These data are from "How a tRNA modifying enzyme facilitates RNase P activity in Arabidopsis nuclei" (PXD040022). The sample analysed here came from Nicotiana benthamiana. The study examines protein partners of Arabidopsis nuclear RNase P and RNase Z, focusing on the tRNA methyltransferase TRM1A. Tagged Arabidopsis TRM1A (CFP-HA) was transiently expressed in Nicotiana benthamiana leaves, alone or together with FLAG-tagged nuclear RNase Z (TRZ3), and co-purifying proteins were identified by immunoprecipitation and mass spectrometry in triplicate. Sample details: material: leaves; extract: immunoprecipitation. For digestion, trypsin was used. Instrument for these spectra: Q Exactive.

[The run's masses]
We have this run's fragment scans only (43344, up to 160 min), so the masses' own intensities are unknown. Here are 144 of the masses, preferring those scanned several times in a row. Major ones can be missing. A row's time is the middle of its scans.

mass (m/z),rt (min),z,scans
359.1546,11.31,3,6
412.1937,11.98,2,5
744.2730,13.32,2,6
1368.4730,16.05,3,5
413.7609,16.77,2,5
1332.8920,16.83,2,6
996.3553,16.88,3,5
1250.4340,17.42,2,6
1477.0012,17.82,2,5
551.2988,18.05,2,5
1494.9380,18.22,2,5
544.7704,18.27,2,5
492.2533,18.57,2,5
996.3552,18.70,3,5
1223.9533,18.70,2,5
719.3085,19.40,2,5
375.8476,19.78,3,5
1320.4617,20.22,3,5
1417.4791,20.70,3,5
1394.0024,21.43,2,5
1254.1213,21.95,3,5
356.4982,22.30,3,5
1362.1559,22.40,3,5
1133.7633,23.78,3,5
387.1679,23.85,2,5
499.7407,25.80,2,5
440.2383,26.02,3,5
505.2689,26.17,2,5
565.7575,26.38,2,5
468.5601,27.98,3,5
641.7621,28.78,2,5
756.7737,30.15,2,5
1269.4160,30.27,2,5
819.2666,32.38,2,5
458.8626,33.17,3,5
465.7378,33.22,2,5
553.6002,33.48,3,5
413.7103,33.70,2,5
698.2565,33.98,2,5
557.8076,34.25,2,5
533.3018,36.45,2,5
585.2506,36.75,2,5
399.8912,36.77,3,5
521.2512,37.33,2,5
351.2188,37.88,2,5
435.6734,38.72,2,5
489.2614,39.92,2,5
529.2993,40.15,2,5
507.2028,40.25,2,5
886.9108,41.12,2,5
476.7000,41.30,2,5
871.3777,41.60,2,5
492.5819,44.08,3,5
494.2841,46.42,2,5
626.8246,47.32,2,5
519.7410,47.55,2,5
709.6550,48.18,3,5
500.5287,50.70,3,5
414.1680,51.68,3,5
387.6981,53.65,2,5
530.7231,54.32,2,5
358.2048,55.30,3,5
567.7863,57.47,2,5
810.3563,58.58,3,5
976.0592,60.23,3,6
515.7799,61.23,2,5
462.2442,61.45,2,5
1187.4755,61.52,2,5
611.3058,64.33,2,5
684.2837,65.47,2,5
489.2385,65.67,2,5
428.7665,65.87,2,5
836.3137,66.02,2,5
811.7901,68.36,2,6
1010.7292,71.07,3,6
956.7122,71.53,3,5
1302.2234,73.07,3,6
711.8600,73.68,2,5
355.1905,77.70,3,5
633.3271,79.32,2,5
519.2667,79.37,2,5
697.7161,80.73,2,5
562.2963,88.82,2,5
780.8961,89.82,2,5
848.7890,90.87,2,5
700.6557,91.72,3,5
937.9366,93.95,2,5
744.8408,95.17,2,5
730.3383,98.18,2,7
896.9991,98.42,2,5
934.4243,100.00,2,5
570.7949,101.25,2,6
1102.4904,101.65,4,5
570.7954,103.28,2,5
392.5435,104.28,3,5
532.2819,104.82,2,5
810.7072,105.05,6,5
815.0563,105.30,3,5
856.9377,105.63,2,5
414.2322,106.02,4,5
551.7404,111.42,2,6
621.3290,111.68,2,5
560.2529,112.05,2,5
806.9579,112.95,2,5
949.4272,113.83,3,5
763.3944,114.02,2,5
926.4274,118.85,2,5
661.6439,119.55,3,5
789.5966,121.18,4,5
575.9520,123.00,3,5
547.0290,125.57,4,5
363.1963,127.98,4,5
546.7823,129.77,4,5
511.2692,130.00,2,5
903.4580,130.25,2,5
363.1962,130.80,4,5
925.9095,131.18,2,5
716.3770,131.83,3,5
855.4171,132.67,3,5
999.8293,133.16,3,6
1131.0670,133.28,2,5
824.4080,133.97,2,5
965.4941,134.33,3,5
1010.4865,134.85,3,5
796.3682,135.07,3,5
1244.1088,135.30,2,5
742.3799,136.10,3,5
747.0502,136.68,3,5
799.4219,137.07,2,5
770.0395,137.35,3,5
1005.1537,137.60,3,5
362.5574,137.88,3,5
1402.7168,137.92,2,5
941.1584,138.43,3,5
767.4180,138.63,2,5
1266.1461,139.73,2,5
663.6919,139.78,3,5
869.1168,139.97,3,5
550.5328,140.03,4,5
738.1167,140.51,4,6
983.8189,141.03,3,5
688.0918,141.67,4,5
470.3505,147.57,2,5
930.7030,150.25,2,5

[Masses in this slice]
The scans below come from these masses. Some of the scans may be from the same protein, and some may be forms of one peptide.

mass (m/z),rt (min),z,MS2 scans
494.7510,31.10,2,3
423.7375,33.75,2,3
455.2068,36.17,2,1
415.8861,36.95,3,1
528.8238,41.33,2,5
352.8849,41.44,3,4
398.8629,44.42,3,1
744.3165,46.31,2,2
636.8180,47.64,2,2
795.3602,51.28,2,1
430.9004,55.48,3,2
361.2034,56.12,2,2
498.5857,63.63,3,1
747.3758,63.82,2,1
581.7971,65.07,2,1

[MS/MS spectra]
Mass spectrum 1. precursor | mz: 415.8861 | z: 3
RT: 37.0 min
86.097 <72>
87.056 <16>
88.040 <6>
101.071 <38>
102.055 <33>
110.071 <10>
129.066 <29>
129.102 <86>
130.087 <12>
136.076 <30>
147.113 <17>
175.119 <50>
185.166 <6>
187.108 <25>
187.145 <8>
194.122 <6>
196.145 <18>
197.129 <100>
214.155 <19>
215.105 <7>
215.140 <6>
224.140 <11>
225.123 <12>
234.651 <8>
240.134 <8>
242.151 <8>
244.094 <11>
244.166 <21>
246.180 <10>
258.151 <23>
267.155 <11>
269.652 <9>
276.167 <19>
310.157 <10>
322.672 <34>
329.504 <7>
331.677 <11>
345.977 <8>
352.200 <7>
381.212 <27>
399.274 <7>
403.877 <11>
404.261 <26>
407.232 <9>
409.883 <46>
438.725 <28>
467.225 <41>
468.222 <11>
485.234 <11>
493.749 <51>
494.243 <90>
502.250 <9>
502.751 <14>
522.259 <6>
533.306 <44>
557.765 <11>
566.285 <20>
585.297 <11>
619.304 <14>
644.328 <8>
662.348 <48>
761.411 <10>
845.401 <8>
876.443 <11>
Putative peptide: QIQDVEEKTR, 99%
Protein: Chloroplastic group IIA intron splicing facilitator CRS1, chloroplastic (LOC104218268, A0A1U7VG26, Nicotiana sylvestris)
Fragment assignments: [(86.10, "Imm-L/I"), (88.04, "Imm-D"), (101.07, "a1"), (102.06, "Imm-E"), (175.12, "y1"), (187.11, "internal DV-CO"), (194.12, "y3-NH3²⁺"), (214.16, "a2"), (215.11, "internal DV"), (224.14, "b2-H2O"), (225.12, "b2-NH3"), (242.15, "b2"), (244.09, "internal QD"), (258.15, "y4-H2O²⁺"), (267.16, "y4²⁺"), (276.17, "y2"), (322.67, "y5-H2O²⁺"), (331.68, "y5²⁺"), (352.20, "b3-H2O"), (381.21, "y6²⁺"), (404.26, "y3"), (409.88, "parent-H2O³⁺"), (438.73, "y7²⁺"), (467.23, "b4-H2O"), (485.23, "b4"), (493.75, "y8-H2O²⁺"), (494.24, "y8-NH3²⁺"), (502.75, "y8²⁺"), (533.31, "y4"), (644.33, "y5-H2O"), (662.35, "y5"), (761.41, "y6"), (876.44, "y7")]

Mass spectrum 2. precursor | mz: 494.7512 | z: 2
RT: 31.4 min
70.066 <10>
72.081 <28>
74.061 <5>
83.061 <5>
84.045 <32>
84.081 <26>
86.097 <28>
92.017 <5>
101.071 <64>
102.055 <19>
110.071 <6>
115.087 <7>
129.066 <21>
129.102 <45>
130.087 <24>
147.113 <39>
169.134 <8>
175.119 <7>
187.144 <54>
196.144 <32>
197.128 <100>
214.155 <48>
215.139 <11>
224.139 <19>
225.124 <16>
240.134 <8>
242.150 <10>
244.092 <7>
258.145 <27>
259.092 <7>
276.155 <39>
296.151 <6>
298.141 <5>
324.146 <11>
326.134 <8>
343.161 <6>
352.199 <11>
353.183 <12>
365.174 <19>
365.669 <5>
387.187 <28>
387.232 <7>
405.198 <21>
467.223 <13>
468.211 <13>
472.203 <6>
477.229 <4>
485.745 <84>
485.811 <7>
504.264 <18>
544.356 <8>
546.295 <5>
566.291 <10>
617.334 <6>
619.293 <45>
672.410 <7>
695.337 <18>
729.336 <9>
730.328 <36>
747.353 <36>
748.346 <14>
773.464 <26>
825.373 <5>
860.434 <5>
Against scan 1, the neutral mass is about 257.15 Da lighter. The peaks in common include scan 1's b2. Moved by the same mass: that scan's y3 to 147.11 (y1 here), y4 to 276.16 (y2 here), y5 to 405.20 (y3 here), y6 to 504.26 (y4 here), y7 to 619.29 (y5 here).
Putative peptide: QIQDVEEK, 99%
Protein: Chloroplastic group IIA intron splicing facilitator CRS1, chloroplastic (LOC104218268, A0A1U7VG26, Nicotiana sylvestris)
Fragment assignments: [(72.08, "Imm-V"), (84.05, "Imm-E-H2O"), (84.08, "Imm-K-NH3"), (86.10, "Imm-L/I"), (101.07, "a1"), (102.06, "Imm-E"), (129.10, "y1-H2O"), (130.09, "y1-NH3"), (147.11, "y1"), (214.16, "a2"), (224.14, "b2-H2O"), (225.12, "b2-NH3"), (242.15, "b2"), (244.09, "internal QD"), (258.15, "y2-H2O"), (259.09, "internal EE"), (276.16, "y2"), (343.16, "internal QDV"), (352.20, "b3-H2O"), (353.18, "b3-NH3"), (365.17, "y6-H2O²⁺"), (365.67, "y6-NH3²⁺"), (387.19, "y3-H2O"), (405.20, "y3"), (467.22, "b4-H2O"), (468.21, "b4-NH3"), (472.20, "internal QDVE"), (485.75, "parent-H2O²⁺"), (504.26, "y4"), (566.29, "b5-H2O"), (619.29, "y5"), (695.34, "b6-H2O"), (729.34, "y6-H2O"), (730.33, "y6-NH3"), (747.35, "y6"), (860.43, "y7")]

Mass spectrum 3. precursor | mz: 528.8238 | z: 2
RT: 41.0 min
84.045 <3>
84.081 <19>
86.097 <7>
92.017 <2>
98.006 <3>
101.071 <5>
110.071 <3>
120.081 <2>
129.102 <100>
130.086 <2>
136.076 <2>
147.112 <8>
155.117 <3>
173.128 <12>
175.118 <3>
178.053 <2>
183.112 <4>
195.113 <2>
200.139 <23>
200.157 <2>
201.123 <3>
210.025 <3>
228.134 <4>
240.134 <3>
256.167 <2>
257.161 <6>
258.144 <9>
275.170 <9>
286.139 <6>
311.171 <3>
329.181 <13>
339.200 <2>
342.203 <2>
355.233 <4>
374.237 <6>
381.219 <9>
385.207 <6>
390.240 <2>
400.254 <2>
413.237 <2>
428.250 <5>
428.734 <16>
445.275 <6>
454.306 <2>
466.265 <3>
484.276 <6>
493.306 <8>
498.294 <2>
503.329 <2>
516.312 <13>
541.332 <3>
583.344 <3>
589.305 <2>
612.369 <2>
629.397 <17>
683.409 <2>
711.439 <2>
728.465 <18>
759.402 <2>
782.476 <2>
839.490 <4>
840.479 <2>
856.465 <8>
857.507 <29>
Putative peptide: AKEVIAAVQK, 99%
Protein: Small ribosomal subunit protein uS5c (LOC104236721, A0A1U7XA87, Nicotiana sylvestris)
Fragment assignments: [(84.05, "Imm-E-H2O"), (84.08, "Imm-K-NH3"), (86.10, "Imm-L/I"), (101.07, "Imm-Q"), (129.10, "y1-H2O"), (130.09, "y1-NH3"), (147.11, "y1"), (183.11, "b2-NH3"), (200.14, "b2"), (228.13, "internal VQ"), (256.17, "internal IAA"), (257.16, "y2-H2O"), (258.14, "y2-NH3"), (275.17, "y2"), (311.17, "b3-H2O"), (329.18, "b3"), (342.20, "b7²⁺"), (355.23, "internal VIAA"), (374.24, "y3"), (400.25, "a4"), (413.24, "internal EVIA"), (428.25, "b4"), (445.28, "y4"), (493.31, "y9²⁺"), (516.31, "y5"), (541.33, "b5"), (612.37, "b6"), (629.40, "y6"), (683.41, "b7"), (711.44, "y7-NH3"), (728.47, "y7"), (782.48, "b8"), (839.49, "y8-H2O"), (840.48, "y8-NH3"), (857.51, "y8")]

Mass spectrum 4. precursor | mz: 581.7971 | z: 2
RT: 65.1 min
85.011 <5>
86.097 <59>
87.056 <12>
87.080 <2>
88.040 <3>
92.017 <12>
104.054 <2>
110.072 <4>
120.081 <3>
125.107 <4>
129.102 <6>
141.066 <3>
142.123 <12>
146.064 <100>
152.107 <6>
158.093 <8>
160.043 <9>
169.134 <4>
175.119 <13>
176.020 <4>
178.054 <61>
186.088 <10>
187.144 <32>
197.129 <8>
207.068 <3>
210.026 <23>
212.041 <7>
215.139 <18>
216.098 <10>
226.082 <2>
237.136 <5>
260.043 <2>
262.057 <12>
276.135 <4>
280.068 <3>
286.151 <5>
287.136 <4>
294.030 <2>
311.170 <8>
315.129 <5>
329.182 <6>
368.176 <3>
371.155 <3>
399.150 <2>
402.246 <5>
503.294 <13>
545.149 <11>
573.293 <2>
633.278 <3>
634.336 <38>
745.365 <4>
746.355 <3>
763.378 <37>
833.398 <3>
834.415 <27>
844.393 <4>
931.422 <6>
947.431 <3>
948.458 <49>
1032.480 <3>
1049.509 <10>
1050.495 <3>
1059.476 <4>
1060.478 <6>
Putative peptide: LTNAEMTNLR, 99%
Protein: Chloroplastic group IIA intron splicing facilitator CRS1, chloroplastic (LOC104218268, A0A1U7VG26, Nicotiana sylvestris)
Fragment assignments: [(86.10, "Imm-L/I"), (87.06, "Imm-N"), (104.05, "Imm-M"), (158.09, "y1-NH3"), (175.12, "y1"), (186.09, "internal NA"), (187.14, "a2"), (197.13, "b2-H2O"), (215.14, "b2"), (216.10, "internal TN"), (287.14, "internal TNA"), (311.17, "b3-H2O"), (315.13, "internal NAE"), (329.18, "b3"), (402.25, "y3"), (503.29, "y4"), (634.34, "y5"), (745.37, "y6-H2O"), (746.36, "y6-NH3"), (763.38, "y6"), (834.42, "y7"), (948.46, "y8"), (1032.48, "y9-NH3"), (1049.51, "y9")]

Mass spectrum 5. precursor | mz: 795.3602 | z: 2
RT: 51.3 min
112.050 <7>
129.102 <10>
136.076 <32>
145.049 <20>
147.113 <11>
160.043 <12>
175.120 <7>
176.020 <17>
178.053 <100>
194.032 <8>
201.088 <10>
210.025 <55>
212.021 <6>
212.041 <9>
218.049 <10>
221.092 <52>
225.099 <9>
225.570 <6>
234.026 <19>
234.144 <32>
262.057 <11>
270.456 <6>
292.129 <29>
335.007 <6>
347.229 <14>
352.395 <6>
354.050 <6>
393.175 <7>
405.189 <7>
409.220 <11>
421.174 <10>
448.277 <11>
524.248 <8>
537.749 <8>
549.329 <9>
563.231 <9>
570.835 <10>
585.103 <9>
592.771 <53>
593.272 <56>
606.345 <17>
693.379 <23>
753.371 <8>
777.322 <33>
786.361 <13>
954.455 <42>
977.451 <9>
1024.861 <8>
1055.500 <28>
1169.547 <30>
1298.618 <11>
Putative peptide: YGAENTC(cam)TSGTTLSK, 99%
Protein: Hematopoietic lineage cell-specific protein (LOC104248077, A0A1U7YTN2, Nicotiana sylvestris)
Fragment assignments: [(129.10, "y1-H2O"), (136.08, "Imm-Y"), (147.11, "y1"), (221.09, "b2"), (234.14, "y2"), (292.13, "b3"), (347.23, "y3"), (393.18, "a4"), (421.17, "b4"), (448.28, "y4"), (549.33, "y5"), (606.35, "y6"), (693.38, "y7"), (786.36, "parent-H2O²⁺"), (954.46, "y9"), (1055.50, "y10"), (1169.55, "y11")]

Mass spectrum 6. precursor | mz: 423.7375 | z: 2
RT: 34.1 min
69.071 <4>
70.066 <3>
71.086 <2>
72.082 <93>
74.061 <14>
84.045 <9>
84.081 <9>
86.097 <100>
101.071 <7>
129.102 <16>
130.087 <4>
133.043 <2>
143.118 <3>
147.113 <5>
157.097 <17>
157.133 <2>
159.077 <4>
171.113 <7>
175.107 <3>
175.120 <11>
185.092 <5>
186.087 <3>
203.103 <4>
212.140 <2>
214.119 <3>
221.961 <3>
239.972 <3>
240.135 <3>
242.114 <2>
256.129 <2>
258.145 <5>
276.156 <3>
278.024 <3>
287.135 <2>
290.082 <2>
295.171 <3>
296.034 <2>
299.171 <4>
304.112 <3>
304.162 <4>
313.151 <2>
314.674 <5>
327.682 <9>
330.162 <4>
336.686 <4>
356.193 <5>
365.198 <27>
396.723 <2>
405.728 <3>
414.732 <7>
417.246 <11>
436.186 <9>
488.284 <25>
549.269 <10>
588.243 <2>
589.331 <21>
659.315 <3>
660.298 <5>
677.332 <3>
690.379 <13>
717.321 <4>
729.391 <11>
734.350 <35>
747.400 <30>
Putative peptide: VGTTAIER, 99%
Protein: Chloroplastic group IIA intron splicing facilitator CRS1, chloroplastic (LOC104218268, A0A1U7VG26, Nicotiana sylvestris)
Fragment assignments: [(72.08, "Imm-V"), (74.06, "Imm-T"), (84.05, "Imm-E-H2O"), (86.10, "Imm-L/I"), (129.10, "a2"), (157.10, "b2"), (159.08, "internal GT"), (175.11, "internal TT-CO"), (175.12, "y1"), (185.09, "internal TT-H2O"), (203.10, "internal TT"), (240.14, "b3-H2O"), (258.15, "b3"), (287.14, "y2-NH3"), (295.17, "y5²⁺"), (304.16, "y2"), (336.69, "y6-H2O²⁺"), (365.20, "y7-H2O²⁺"), (414.73, "parent-H2O²⁺"), (417.25, "y3"), (488.28, "y4"), (589.33, "y5"), (690.38, "y6"), (729.39, "y7-H2O"), (747.40, "y7")]

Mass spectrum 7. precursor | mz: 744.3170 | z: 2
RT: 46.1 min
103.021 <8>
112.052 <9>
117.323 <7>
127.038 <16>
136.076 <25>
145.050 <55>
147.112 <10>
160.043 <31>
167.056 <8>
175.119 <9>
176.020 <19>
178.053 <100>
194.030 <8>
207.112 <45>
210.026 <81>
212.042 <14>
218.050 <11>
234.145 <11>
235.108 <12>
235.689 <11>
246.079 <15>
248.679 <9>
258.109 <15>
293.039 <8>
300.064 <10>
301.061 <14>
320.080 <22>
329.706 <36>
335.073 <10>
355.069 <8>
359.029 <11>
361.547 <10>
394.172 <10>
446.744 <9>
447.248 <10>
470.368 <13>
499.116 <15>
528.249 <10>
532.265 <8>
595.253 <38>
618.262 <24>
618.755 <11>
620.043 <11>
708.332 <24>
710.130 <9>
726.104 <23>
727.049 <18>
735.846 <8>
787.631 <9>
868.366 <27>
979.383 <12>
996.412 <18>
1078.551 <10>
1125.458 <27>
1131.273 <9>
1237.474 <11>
Putative peptide: AYQEQC(cam)LSNC(cam)SK, 99%
Protein: Serine hydroxymethyltransferase (LOC104246713, A0A1U7YG19, Nicotiana sylvestris)
Fragment assignments: [(136.08, "Imm-Y"), (147.11, "y1"), (207.11, "a2"), (234.15, "y2"), (235.11, "b2"), (394.17, "y3"), (595.25, "y5"), (618.26, "y10-H2O²⁺"), (618.76, "y10-NH3²⁺"), (708.33, "y6"), (868.37, "y7"), (979.38, "y8-NH3"), (996.41, "y8"), (1125.46, "y9"), (1237.47, "b10-NH3")]

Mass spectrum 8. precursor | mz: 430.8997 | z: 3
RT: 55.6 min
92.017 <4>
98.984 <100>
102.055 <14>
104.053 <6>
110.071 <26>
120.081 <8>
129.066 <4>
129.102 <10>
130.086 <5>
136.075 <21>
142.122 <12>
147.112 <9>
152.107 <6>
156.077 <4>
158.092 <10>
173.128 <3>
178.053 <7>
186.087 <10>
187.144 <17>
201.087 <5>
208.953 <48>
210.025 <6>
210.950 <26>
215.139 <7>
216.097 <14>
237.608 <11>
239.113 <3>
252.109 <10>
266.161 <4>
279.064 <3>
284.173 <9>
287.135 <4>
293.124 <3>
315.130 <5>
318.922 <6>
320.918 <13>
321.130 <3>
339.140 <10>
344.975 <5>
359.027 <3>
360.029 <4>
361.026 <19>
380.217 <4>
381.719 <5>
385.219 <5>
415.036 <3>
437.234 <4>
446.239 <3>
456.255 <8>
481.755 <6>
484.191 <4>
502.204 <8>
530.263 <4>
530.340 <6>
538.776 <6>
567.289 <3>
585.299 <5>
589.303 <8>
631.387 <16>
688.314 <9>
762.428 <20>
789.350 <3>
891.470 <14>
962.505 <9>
Compared with scan 4, the neutral mass is about 128.10 Da heavier. The peaks in common include scan 4's b2. Moved by the same mass: that scan's y3 to 530.34 (y4 here), y4 to 631.39 (y5 here), y5 to 762.43 (y6 here), y6 to 891.47 (y7 here), y7 to 962.51 (y8 here).
Putative peptide: LTNAEMTNLRK, 99%
Protein: Chloroplastic group IIA intron splicing facilitator CRS1, chloroplastic (LOC104218268, A0A1U7VG26, Nicotiana sylvestris)
Fragment assignments: [(102.06, "Imm-E"), (104.05, "Imm-M"), (129.10, "y1-H2O"), (130.09, "y1-NH3"), (147.11, "y1"), (187.14, "a2"), (215.14, "b2"), (287.14, "internal TNA"), (315.13, "internal NAE"), (381.72, "y6²⁺"), (437.23, "y7-H2O²⁺"), (446.24, "y7²⁺"), (481.76, "y8²⁺"), (530.26, "y9-NH3²⁺"), (530.34, "y4"), (538.78, "y9²⁺"), (589.30, "y10²⁺"), (631.39, "y5"), (762.43, "y6"), (891.47, "y7"), (962.51, "y8")]

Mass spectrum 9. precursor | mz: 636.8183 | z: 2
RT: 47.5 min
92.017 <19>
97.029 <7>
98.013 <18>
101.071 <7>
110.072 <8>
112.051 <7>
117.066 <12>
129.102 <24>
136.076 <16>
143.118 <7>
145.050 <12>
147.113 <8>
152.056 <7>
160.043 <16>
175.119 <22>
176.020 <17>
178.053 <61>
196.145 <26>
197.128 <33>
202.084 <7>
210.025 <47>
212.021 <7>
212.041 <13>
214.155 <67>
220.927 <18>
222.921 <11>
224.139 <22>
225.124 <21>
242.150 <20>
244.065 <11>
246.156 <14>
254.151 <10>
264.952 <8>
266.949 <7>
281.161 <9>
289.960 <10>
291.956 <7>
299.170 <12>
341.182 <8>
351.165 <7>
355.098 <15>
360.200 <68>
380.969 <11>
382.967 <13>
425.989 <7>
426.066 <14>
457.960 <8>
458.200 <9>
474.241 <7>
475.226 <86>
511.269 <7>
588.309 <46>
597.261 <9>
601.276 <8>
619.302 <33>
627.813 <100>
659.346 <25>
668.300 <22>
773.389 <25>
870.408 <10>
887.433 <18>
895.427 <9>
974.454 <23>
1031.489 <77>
Putative peptide: QLGSNNALN(deam)NAR, 95%
Protein: Small ribosomal subunit protein uS5c (LOC104236721, A0A1U7XA87, Nicotiana sylvestris)
Fragment assignments: [(101.07, "a1"), (175.12, "y1"), (202.08, "internal SN"), (214.16, "a2"), (224.14, "b2-H2O"), (225.12, "b2-NH3"), (242.15, "b2"), (246.16, "y2"), (281.16, "b3-H2O"), (299.17, "b3"), (360.20, "y3"), (458.20, "y4-NH3"), (475.23, "y4"), (588.31, "y5"), (597.26, "b6-NH3"), (627.81, "parent-H2O²⁺"), (659.35, "y6"), (668.30, "b7-NH3"), (773.39, "y7"), (870.41, "y8-NH3"), (887.43, "y8"), (895.43, "b9-H2O"), (974.45, "y9"), (1031.49, "y10")]

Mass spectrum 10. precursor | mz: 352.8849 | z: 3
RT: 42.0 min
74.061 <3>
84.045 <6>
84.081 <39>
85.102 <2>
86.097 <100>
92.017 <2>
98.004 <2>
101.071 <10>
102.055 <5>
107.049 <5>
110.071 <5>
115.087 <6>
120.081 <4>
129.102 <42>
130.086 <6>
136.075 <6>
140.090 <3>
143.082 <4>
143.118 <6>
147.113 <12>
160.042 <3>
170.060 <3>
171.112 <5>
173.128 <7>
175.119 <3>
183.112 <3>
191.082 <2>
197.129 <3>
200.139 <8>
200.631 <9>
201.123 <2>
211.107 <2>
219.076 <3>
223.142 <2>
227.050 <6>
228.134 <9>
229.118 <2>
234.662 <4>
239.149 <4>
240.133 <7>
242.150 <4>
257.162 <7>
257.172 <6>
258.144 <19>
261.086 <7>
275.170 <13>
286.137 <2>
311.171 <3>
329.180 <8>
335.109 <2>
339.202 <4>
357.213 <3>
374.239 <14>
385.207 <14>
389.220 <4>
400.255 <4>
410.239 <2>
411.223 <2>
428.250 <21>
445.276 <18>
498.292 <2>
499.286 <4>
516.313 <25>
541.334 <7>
The same neutral mass as scan 3, in a different charge state. The peaks in common include scan 3's b3, b4, b5, y1, y2, y3, y4 and y5.
Putative peptide: AKEVIAAVQK, 99%
Protein: Small ribosomal subunit protein uS5c (LOC104236721, A0A1U7XA87, Nicotiana sylvestris)
Fragment assignments: [(74.06, "y1²⁺"), (84.05, "Imm-E-H2O"), (84.08, "Imm-K-NH3"), (86.10, "Imm-L/I"), (101.07, "Imm-Q"), (102.06, "Imm-E"), (115.09, "internal AA-CO"), (129.10, "y1-H2O"), (130.09, "y1-NH3"), (143.08, "internal AA"), (143.12, "internal AV-CO"), (147.11, "y1"), (171.11, "internal AV"), (183.11, "b2-NH3"), (200.14, "b2"), (201.12, "internal EV-CO"), (211.11, "internal EV-H2O"), (223.14, "y4²⁺"), (228.13, "internal VQ"), (229.12, "internal EV"), (242.15, "internal AAV"), (257.16, "y2-H2O"), (258.14, "y2-NH3"), (275.17, "y2"), (311.17, "b3-H2O"), (329.18, "b3"), (357.21, "y3-NH3"), (374.24, "y3"), (400.26, "a4"), (410.24, "b4-H2O"), (411.22, "b4-NH3"), (428.25, "b4"), (445.28, "y4"), (499.29, "y5-NH3"), (516.31, "y5"), (541.33, "b5")]

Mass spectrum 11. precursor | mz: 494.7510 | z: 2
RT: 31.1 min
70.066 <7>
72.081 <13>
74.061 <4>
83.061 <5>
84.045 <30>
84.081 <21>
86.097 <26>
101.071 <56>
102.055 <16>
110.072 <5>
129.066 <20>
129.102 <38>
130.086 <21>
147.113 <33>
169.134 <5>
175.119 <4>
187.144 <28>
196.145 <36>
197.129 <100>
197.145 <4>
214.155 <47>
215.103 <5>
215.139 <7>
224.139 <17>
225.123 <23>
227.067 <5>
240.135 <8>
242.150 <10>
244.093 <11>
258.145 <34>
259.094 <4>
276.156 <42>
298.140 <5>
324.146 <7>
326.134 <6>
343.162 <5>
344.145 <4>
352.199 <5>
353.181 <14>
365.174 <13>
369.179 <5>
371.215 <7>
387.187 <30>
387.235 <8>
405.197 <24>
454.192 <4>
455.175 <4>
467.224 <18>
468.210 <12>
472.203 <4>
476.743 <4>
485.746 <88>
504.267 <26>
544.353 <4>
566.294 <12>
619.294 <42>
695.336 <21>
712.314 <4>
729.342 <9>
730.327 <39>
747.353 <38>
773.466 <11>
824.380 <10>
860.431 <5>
The same precursor as scan 2 and at about the same time. Shared peaks include scan 2's b2, y1, y2, y3, y4, y5, y6 and y7.
Putative peptide: QIQDVEEK, 99%
Protein: Chloroplastic group IIA intron splicing facilitator CRS1, chloroplastic (LOC104218268, A0A1U7VG26, Nicotiana sylvestris)
Fragment assignments: [(72.08, "Imm-V"), (84.05, "Imm-E-H2O"), (84.08, "Imm-K-NH3"), (86.10, "Imm-L/I"), (101.07, "a1"), (102.06, "Imm-E"), (129.10, "y1-H2O"), (130.09, "y1-NH3"), (147.11, "y1"), (214.16, "a2"), (215.10, "internal DV"), (224.14, "b2-H2O"), (225.12, "b2-NH3"), (242.15, "b2"), (244.09, "internal QD"), (258.15, "y2-H2O"), (259.09, "internal EE"), (276.16, "y2"), (326.13, "internal DVE-H2O"), (343.16, "internal QDV"), (344.15, "internal DVE"), (352.20, "b3-H2O"), (353.18, "b3-NH3"), (365.17, "y6-H2O²⁺"), (387.19, "y3-H2O"), (405.20, "y3"), (467.22, "b4-H2O"), (468.21, "b4-NH3"), (472.20, "internal QDVE"), (485.75, "parent-H2O²⁺"), (504.27, "y4"), (566.29, "b5-H2O"), (619.29, "y5"), (695.34, "b6-H2O"), (729.34, "y6-H2O"), (730.33, "y6-NH3"), (747.35, "y6"), (824.38, "b7-H2O"), (860.43, "y7")]

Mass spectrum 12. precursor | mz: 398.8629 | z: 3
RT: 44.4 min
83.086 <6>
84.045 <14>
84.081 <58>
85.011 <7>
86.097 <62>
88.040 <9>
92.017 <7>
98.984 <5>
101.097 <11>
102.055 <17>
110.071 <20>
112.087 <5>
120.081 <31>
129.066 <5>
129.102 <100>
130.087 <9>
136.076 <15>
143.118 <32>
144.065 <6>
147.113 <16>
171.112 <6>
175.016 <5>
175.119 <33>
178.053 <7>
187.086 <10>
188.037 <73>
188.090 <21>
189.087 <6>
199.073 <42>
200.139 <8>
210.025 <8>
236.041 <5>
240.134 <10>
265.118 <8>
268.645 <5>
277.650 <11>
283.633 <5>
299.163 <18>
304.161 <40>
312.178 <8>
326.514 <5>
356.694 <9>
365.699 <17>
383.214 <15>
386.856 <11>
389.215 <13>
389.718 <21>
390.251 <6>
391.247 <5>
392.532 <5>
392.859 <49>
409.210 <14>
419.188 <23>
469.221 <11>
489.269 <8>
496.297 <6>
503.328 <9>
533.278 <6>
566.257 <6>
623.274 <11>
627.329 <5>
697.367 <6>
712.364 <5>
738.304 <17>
Putative peptide: EKAKDGFDER, 99%
Protein: Small ribosomal subunit protein uS5c (LOC104236721, A0A1U7XA87, Nicotiana sylvestris)
Fragment assignments: [(84.05, "Imm-E-H2O"), (84.08, "Imm-K-NH3"), (88.04, "Imm-D"), (102.06, "a1"), (112.09, "Imm-R-NH3"), (120.08, "Imm-F"), (175.12, "y1"), (240.13, "b2-H2O"), (277.65, "b5-H2O²⁺"), (283.63, "y4²⁺"), (304.16, "y2"), (392.86, "parent-H2O³⁺"), (419.19, "y3"), (469.22, "y8²⁺"), (566.26, "y4"), (623.27, "y5"), (738.30, "y6")]

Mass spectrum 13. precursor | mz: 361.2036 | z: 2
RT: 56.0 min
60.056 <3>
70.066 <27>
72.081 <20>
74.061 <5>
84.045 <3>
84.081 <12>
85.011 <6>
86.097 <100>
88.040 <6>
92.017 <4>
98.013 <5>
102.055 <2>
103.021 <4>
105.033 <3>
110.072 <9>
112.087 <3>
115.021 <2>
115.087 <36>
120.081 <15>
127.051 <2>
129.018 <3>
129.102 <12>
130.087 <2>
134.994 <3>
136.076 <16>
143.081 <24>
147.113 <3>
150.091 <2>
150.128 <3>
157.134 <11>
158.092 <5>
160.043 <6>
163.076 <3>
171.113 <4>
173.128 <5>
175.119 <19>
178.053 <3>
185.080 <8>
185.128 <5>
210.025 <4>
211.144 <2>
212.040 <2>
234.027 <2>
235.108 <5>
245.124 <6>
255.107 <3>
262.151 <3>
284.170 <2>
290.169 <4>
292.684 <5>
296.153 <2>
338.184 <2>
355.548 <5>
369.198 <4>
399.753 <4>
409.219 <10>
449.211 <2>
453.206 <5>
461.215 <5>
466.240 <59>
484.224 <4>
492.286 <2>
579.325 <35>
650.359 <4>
Putative peptide: AALGFSR, 85%; alternatively AALFGSR, 10%
More than one sequence is compatible with the scan.
Protein: Hematopoietic lineage cell-specific protein (LOC104248077, A0A1U7YTN2, Nicotiana sylvestris)
Fragment assignments (best match): [(86.10, "Imm-L/I"), (112.09, "Imm-R-NH3"), (115.09, "a2"), (120.08, "Imm-F"), (143.08, "b2"), (157.13, "internal AL-CO"), (158.09, "y1-NH3"), (171.11, "internal LG"), (175.12, "y1"), (185.13, "internal AL"), (235.11, "internal FS"), (245.12, "y2-NH3"), (262.15, "y2"), (290.17, "y5²⁺"), (409.22, "y3"), (449.21, "y4-NH3"), (466.24, "y4"), (579.33, "y5"), (650.36, "y6")]

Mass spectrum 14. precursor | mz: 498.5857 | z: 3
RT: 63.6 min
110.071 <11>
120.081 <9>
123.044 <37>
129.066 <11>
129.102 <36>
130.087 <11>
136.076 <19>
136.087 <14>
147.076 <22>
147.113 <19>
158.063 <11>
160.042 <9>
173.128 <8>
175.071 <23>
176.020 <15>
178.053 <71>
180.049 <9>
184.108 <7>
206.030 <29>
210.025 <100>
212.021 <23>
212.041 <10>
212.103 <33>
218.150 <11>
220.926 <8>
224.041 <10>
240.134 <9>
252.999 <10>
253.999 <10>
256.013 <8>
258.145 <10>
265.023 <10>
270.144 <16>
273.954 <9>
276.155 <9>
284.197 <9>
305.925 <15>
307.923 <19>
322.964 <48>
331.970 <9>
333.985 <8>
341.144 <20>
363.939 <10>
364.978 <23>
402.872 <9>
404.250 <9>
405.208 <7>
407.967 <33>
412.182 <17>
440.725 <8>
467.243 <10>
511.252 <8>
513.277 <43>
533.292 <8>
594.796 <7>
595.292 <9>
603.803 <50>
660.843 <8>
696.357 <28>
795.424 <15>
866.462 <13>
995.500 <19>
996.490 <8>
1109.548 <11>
Putative peptide: SSLPNEAVYEKEK, 99%
Protein: Serine hydroxymethyltransferase (LOC104246713, A0A1U7YG19, Nicotiana sylvestris)
Fragment assignments: [(129.10, "y1-H2O"), (130.09, "y1-NH3"), (136.08, "Imm-Y"), (147.08, "a2"), (147.11, "y1"), (175.07, "b2"), (258.15, "y2-H2O"), (270.14, "b3-H2O"), (276.16, "y2"), (341.14, "internal PNE"), (402.87, "y10³⁺"), (404.25, "y3"), (412.18, "internal PNEA"), (511.25, "internal PNEAV"), (533.29, "y4"), (594.80, "y10-H2O²⁺"), (595.29, "y10-NH3²⁺"), (603.80, "y10²⁺"), (696.36, "y5"), (795.42, "y6"), (866.46, "y7"), (995.50, "y8"), (1109.55, "y9")]

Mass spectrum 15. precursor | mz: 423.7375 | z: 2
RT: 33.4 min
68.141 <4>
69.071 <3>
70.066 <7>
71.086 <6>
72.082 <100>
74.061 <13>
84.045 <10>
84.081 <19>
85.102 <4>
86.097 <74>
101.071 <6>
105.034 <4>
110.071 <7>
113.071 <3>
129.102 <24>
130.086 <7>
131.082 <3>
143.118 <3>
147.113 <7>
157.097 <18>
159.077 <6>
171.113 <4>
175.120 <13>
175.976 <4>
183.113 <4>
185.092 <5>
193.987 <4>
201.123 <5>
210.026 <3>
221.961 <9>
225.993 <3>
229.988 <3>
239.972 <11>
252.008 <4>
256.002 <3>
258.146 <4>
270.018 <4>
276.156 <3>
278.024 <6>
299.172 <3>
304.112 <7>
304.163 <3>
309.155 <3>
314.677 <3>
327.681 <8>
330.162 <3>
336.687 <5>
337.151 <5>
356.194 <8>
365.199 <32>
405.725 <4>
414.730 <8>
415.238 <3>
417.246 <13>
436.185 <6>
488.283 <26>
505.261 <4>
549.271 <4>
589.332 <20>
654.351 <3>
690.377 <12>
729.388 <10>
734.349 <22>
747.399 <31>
The same precursor as scan 6. Recurring here: scan 6's b3, y1, y2, y3, y4, y5, y6 and y7.
Putative peptide: VGTTAIER, 99%
Protein: Chloroplastic group IIA intron splicing facilitator CRS1, chloroplastic (LOC104218268, A0A1U7VG26, Nicotiana sylvestris)
Fragment assignments: [(72.08, "Imm-V"), (74.06, "Imm-T"), (84.05, "Imm-E-H2O"), (86.10, "Imm-L/I"), (129.10, "a2"), (131.08, "internal GT-CO"), (157.10, "b2"), (159.08, "internal GT"), (175.12, "y1"), (258.15, "b3"), (304.16, "y2"), (336.69, "y6-H2O²⁺"), (365.20, "y7-H2O²⁺"), (414.73, "parent-H2O²⁺"), (417.25, "y3"), (488.28, "y4"), (589.33, "y5"), (654.35, "b7-H2O"), (690.38, "y6"), (729.39, "y7-H2O"), (747.40, "y7")]

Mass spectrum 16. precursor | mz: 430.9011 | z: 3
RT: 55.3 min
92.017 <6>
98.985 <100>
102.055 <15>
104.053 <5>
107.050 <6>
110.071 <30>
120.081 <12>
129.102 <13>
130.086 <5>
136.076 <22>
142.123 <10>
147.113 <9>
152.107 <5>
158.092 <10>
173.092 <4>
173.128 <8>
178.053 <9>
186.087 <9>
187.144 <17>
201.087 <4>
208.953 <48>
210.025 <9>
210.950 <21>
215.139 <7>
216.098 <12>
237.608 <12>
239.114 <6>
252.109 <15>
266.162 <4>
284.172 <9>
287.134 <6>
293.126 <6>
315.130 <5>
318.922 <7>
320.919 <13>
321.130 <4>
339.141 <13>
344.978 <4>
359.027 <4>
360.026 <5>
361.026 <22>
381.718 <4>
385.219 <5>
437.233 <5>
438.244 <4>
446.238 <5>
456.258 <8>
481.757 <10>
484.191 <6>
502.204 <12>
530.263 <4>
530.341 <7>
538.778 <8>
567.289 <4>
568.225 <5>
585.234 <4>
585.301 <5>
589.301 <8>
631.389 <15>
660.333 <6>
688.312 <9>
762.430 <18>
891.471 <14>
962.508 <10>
The same precursor as scan 8 and at about the same time. Recurring here: that scan's y6, y6²⁺, y7, y7²⁺, y8, y8²⁺, y9²⁺ and y10²⁺.
Putative peptide: LTNAEMTNLRK, 99%
Protein: Chloroplastic group IIA intron splicing facilitator CRS1, chloroplastic (LOC104218268, A0A1U7VG26, Nicotiana sylvestris)
Fragment assignments: [(102.06, "Imm-E"), (104.05, "Imm-M"), (129.10, "y1-H2O"), (130.09, "y1-NH3"), (147.11, "y1"), (187.14, "a2"), (215.14, "b2"), (287.13, "internal TNA"), (315.13, "internal NAE"), (381.72, "y6²⁺"), (437.23, "y7-H2O²⁺"), (446.24, "y7²⁺"), (481.76, "y8²⁺"), (530.26, "y9-NH3²⁺"), (530.34, "y4"), (538.78, "y9²⁺"), (589.30, "y10²⁺"), (631.39, "y5"), (762.43, "y6"), (891.47, "y7"), (962.51, "y8")]

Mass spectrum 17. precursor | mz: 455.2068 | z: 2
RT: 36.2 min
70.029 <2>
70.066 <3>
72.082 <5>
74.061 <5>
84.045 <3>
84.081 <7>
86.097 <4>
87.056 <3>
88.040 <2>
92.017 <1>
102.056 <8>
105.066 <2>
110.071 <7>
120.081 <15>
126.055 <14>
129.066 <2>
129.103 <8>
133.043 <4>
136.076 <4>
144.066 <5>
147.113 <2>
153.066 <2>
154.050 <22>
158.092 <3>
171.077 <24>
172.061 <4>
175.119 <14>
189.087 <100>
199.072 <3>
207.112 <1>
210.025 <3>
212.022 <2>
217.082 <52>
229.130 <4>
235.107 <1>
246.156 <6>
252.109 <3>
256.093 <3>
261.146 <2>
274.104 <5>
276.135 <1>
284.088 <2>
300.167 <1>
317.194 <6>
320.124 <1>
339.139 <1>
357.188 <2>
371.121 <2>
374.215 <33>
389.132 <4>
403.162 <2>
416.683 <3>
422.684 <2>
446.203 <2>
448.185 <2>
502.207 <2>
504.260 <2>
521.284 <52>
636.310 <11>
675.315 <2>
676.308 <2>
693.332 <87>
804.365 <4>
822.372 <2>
Putative peptide: SEGDFGAAR, 99%
Protein: Small ribosomal subunit protein uS5c (LOC104236721, A0A1U7XA87, Nicotiana sylvestris)
Fragment assignments: [(84.05, "Imm-E-H2O"), (88.04, "Imm-D"), (102.06, "Imm-E"), (120.08, "Imm-F"), (129.07, "internal GA"), (158.09, "y1-NH3"), (175.12, "y1"), (189.09, "a2"), (199.07, "b2-H2O"), (217.08, "b2"), (229.13, "y2-NH3"), (246.16, "y2"), (256.09, "b3-H2O"), (261.15, "y5²⁺"), (274.10, "b3"), (276.14, "internal FGA"), (300.17, "y3-NH3"), (317.19, "y3"), (320.12, "internal GDF"), (357.19, "y4-NH3"), (371.12, "b4-H2O"), (374.22, "y4"), (389.13, "b4"), (446.20, "parent-H2O²⁺"), (504.26, "y5-NH3"), (521.28, "y5"), (636.31, "y6"), (675.32, "y7-H2O"), (676.31, "y7-NH3"), (693.33, "y7"), (804.37, "y8-H2O"), (822.37, "y8")]

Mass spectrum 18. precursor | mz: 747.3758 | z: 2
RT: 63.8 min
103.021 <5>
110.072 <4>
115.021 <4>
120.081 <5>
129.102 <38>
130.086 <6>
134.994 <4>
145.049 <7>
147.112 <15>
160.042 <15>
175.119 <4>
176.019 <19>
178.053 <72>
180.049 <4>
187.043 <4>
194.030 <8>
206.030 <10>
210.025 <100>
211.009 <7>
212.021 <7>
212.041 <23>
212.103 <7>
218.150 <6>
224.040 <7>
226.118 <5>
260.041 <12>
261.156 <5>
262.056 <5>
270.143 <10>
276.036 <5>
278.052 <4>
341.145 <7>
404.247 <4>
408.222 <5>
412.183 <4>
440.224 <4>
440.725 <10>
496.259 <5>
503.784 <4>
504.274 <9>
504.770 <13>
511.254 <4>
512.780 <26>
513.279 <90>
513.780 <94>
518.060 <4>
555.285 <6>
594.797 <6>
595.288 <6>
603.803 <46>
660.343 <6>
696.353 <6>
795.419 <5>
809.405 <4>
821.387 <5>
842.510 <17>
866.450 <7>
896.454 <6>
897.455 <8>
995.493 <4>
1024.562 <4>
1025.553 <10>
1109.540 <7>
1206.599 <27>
The same neutral mass as scan 14, in a different charge state and at about the same time. The peaks in common include scan 14's y1, y3, y5, y6, y7, y8, y9 and y10²⁺.
Putative peptide: SSLPNEAVYEKEK, 99%
Protein: Serine hydroxymethyltransferase (LOC104246713, A0A1U7YG19, Nicotiana sylvestris)
Fragment assignments: [(129.10, "y1-H2O"), (130.09, "y1-NH3"), (147.11, "y1"), (270.14, "b3-H2O"), (404.25, "y3"), (594.80, "y10-H2O²⁺"), (595.29, "y10-NH3²⁺"), (603.80, "y10²⁺"), (660.34, "y11²⁺"), (696.35, "y5"), (795.42, "y6"), (866.45, "y7"), (995.49, "y8"), (1109.54, "y9"), (1206.60, "y10")]

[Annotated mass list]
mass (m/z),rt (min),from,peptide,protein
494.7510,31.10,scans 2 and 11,QIQDVEEK,"Chloroplastic group IIA intron splicing facilitator CRS1, chloroplastic (A0A1U7VG26)"
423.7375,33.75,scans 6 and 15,VGTTAIER,"Chloroplastic group IIA intron splicing facilitator CRS1, chloroplastic (A0A1U7VG26)"
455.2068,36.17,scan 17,SEGDFGAAR,Small ribosomal subunit protein uS5c (A0A1U7XA87)
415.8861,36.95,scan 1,QIQDVEEKTR,"Chloroplastic group IIA intron splicing facilitator CRS1, chloroplastic (A0A1U7VG26)"
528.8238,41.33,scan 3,AKEVIAAVQK,Small ribosomal subunit protein uS5c (A0A1U7XA87)
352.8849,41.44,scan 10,AKEVIAAVQK,Small ribosomal subunit protein uS5c (A0A1U7XA87)
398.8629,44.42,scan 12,EKAKDGFDER,Small ribosomal subunit protein uS5c (A0A1U7XA87)
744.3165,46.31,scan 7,AYQEQC(cam)LSNC(cam)SK,Serine hydroxymethyltransferase (A0A1U7YG19)
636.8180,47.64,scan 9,QLGSNNALN(deam)NAR,Small ribosomal subunit protein uS5c (A0A1U7XA87)
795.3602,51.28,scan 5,YGAENTC(cam)TSGTTLSK,Hematopoietic lineage cell-specific protein (A0A1U7YTN2)
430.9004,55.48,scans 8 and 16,LTNAEMTNLRK,"Chloroplastic group IIA intron splicing facilitator CRS1, chloroplastic (A0A1U7VG26)"
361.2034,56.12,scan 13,AALGFSR,Hematopoietic lineage cell-specific protein (A0A1U7YTN2)
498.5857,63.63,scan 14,SSLPNEAVYEKEK,Serine hydroxymethyltransferase (A0A1U7YG19)
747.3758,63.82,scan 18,SSLPNEAVYEKEK,Serine hydroxymethyltransferase (A0A1U7YG19)
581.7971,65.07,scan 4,LTNAEMTNLR,"Chloroplastic group IIA intron splicing facilitator CRS1, chloroplastic (A0A1U7VG26)"

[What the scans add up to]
- Scans 1, 2, 4, 6, 8, 11, 15 and 16: 5 peptides of Chloroplastic group IIA intron splicing facilitator CRS1, chloroplastic (LOC104218268, A0A1U7VG26, Nicotiana sylvestris). These scans cover residues 115-122, 421-431 and 527-536 of its 831 residues.
- Scans 3, 9, 10, 12 and 17: 4 peptides of Small ribosomal subunit protein uS5c (LOC104236721, A0A1U7XA87, Nicotiana sylvestris). These scans cover residues 135-144, 183-192, 216-224 and 258-269 of its 297 residues.
- Scans 5 and 13: 2 peptides of Hematopoietic lineage cell-specific protein (LOC104248077, A0A1U7YTN2, Nicotiana sylvestris). These scans cover residues 93-114 of its 370 residues.
- Scans 7, 14 and 18: 2 peptides of Serine hydroxymethyltransferase (LOC104246713, A0A1U7YG19, Nicotiana sylvestris). These scans cover residues 31-43 and 355-366 of its 518 residues.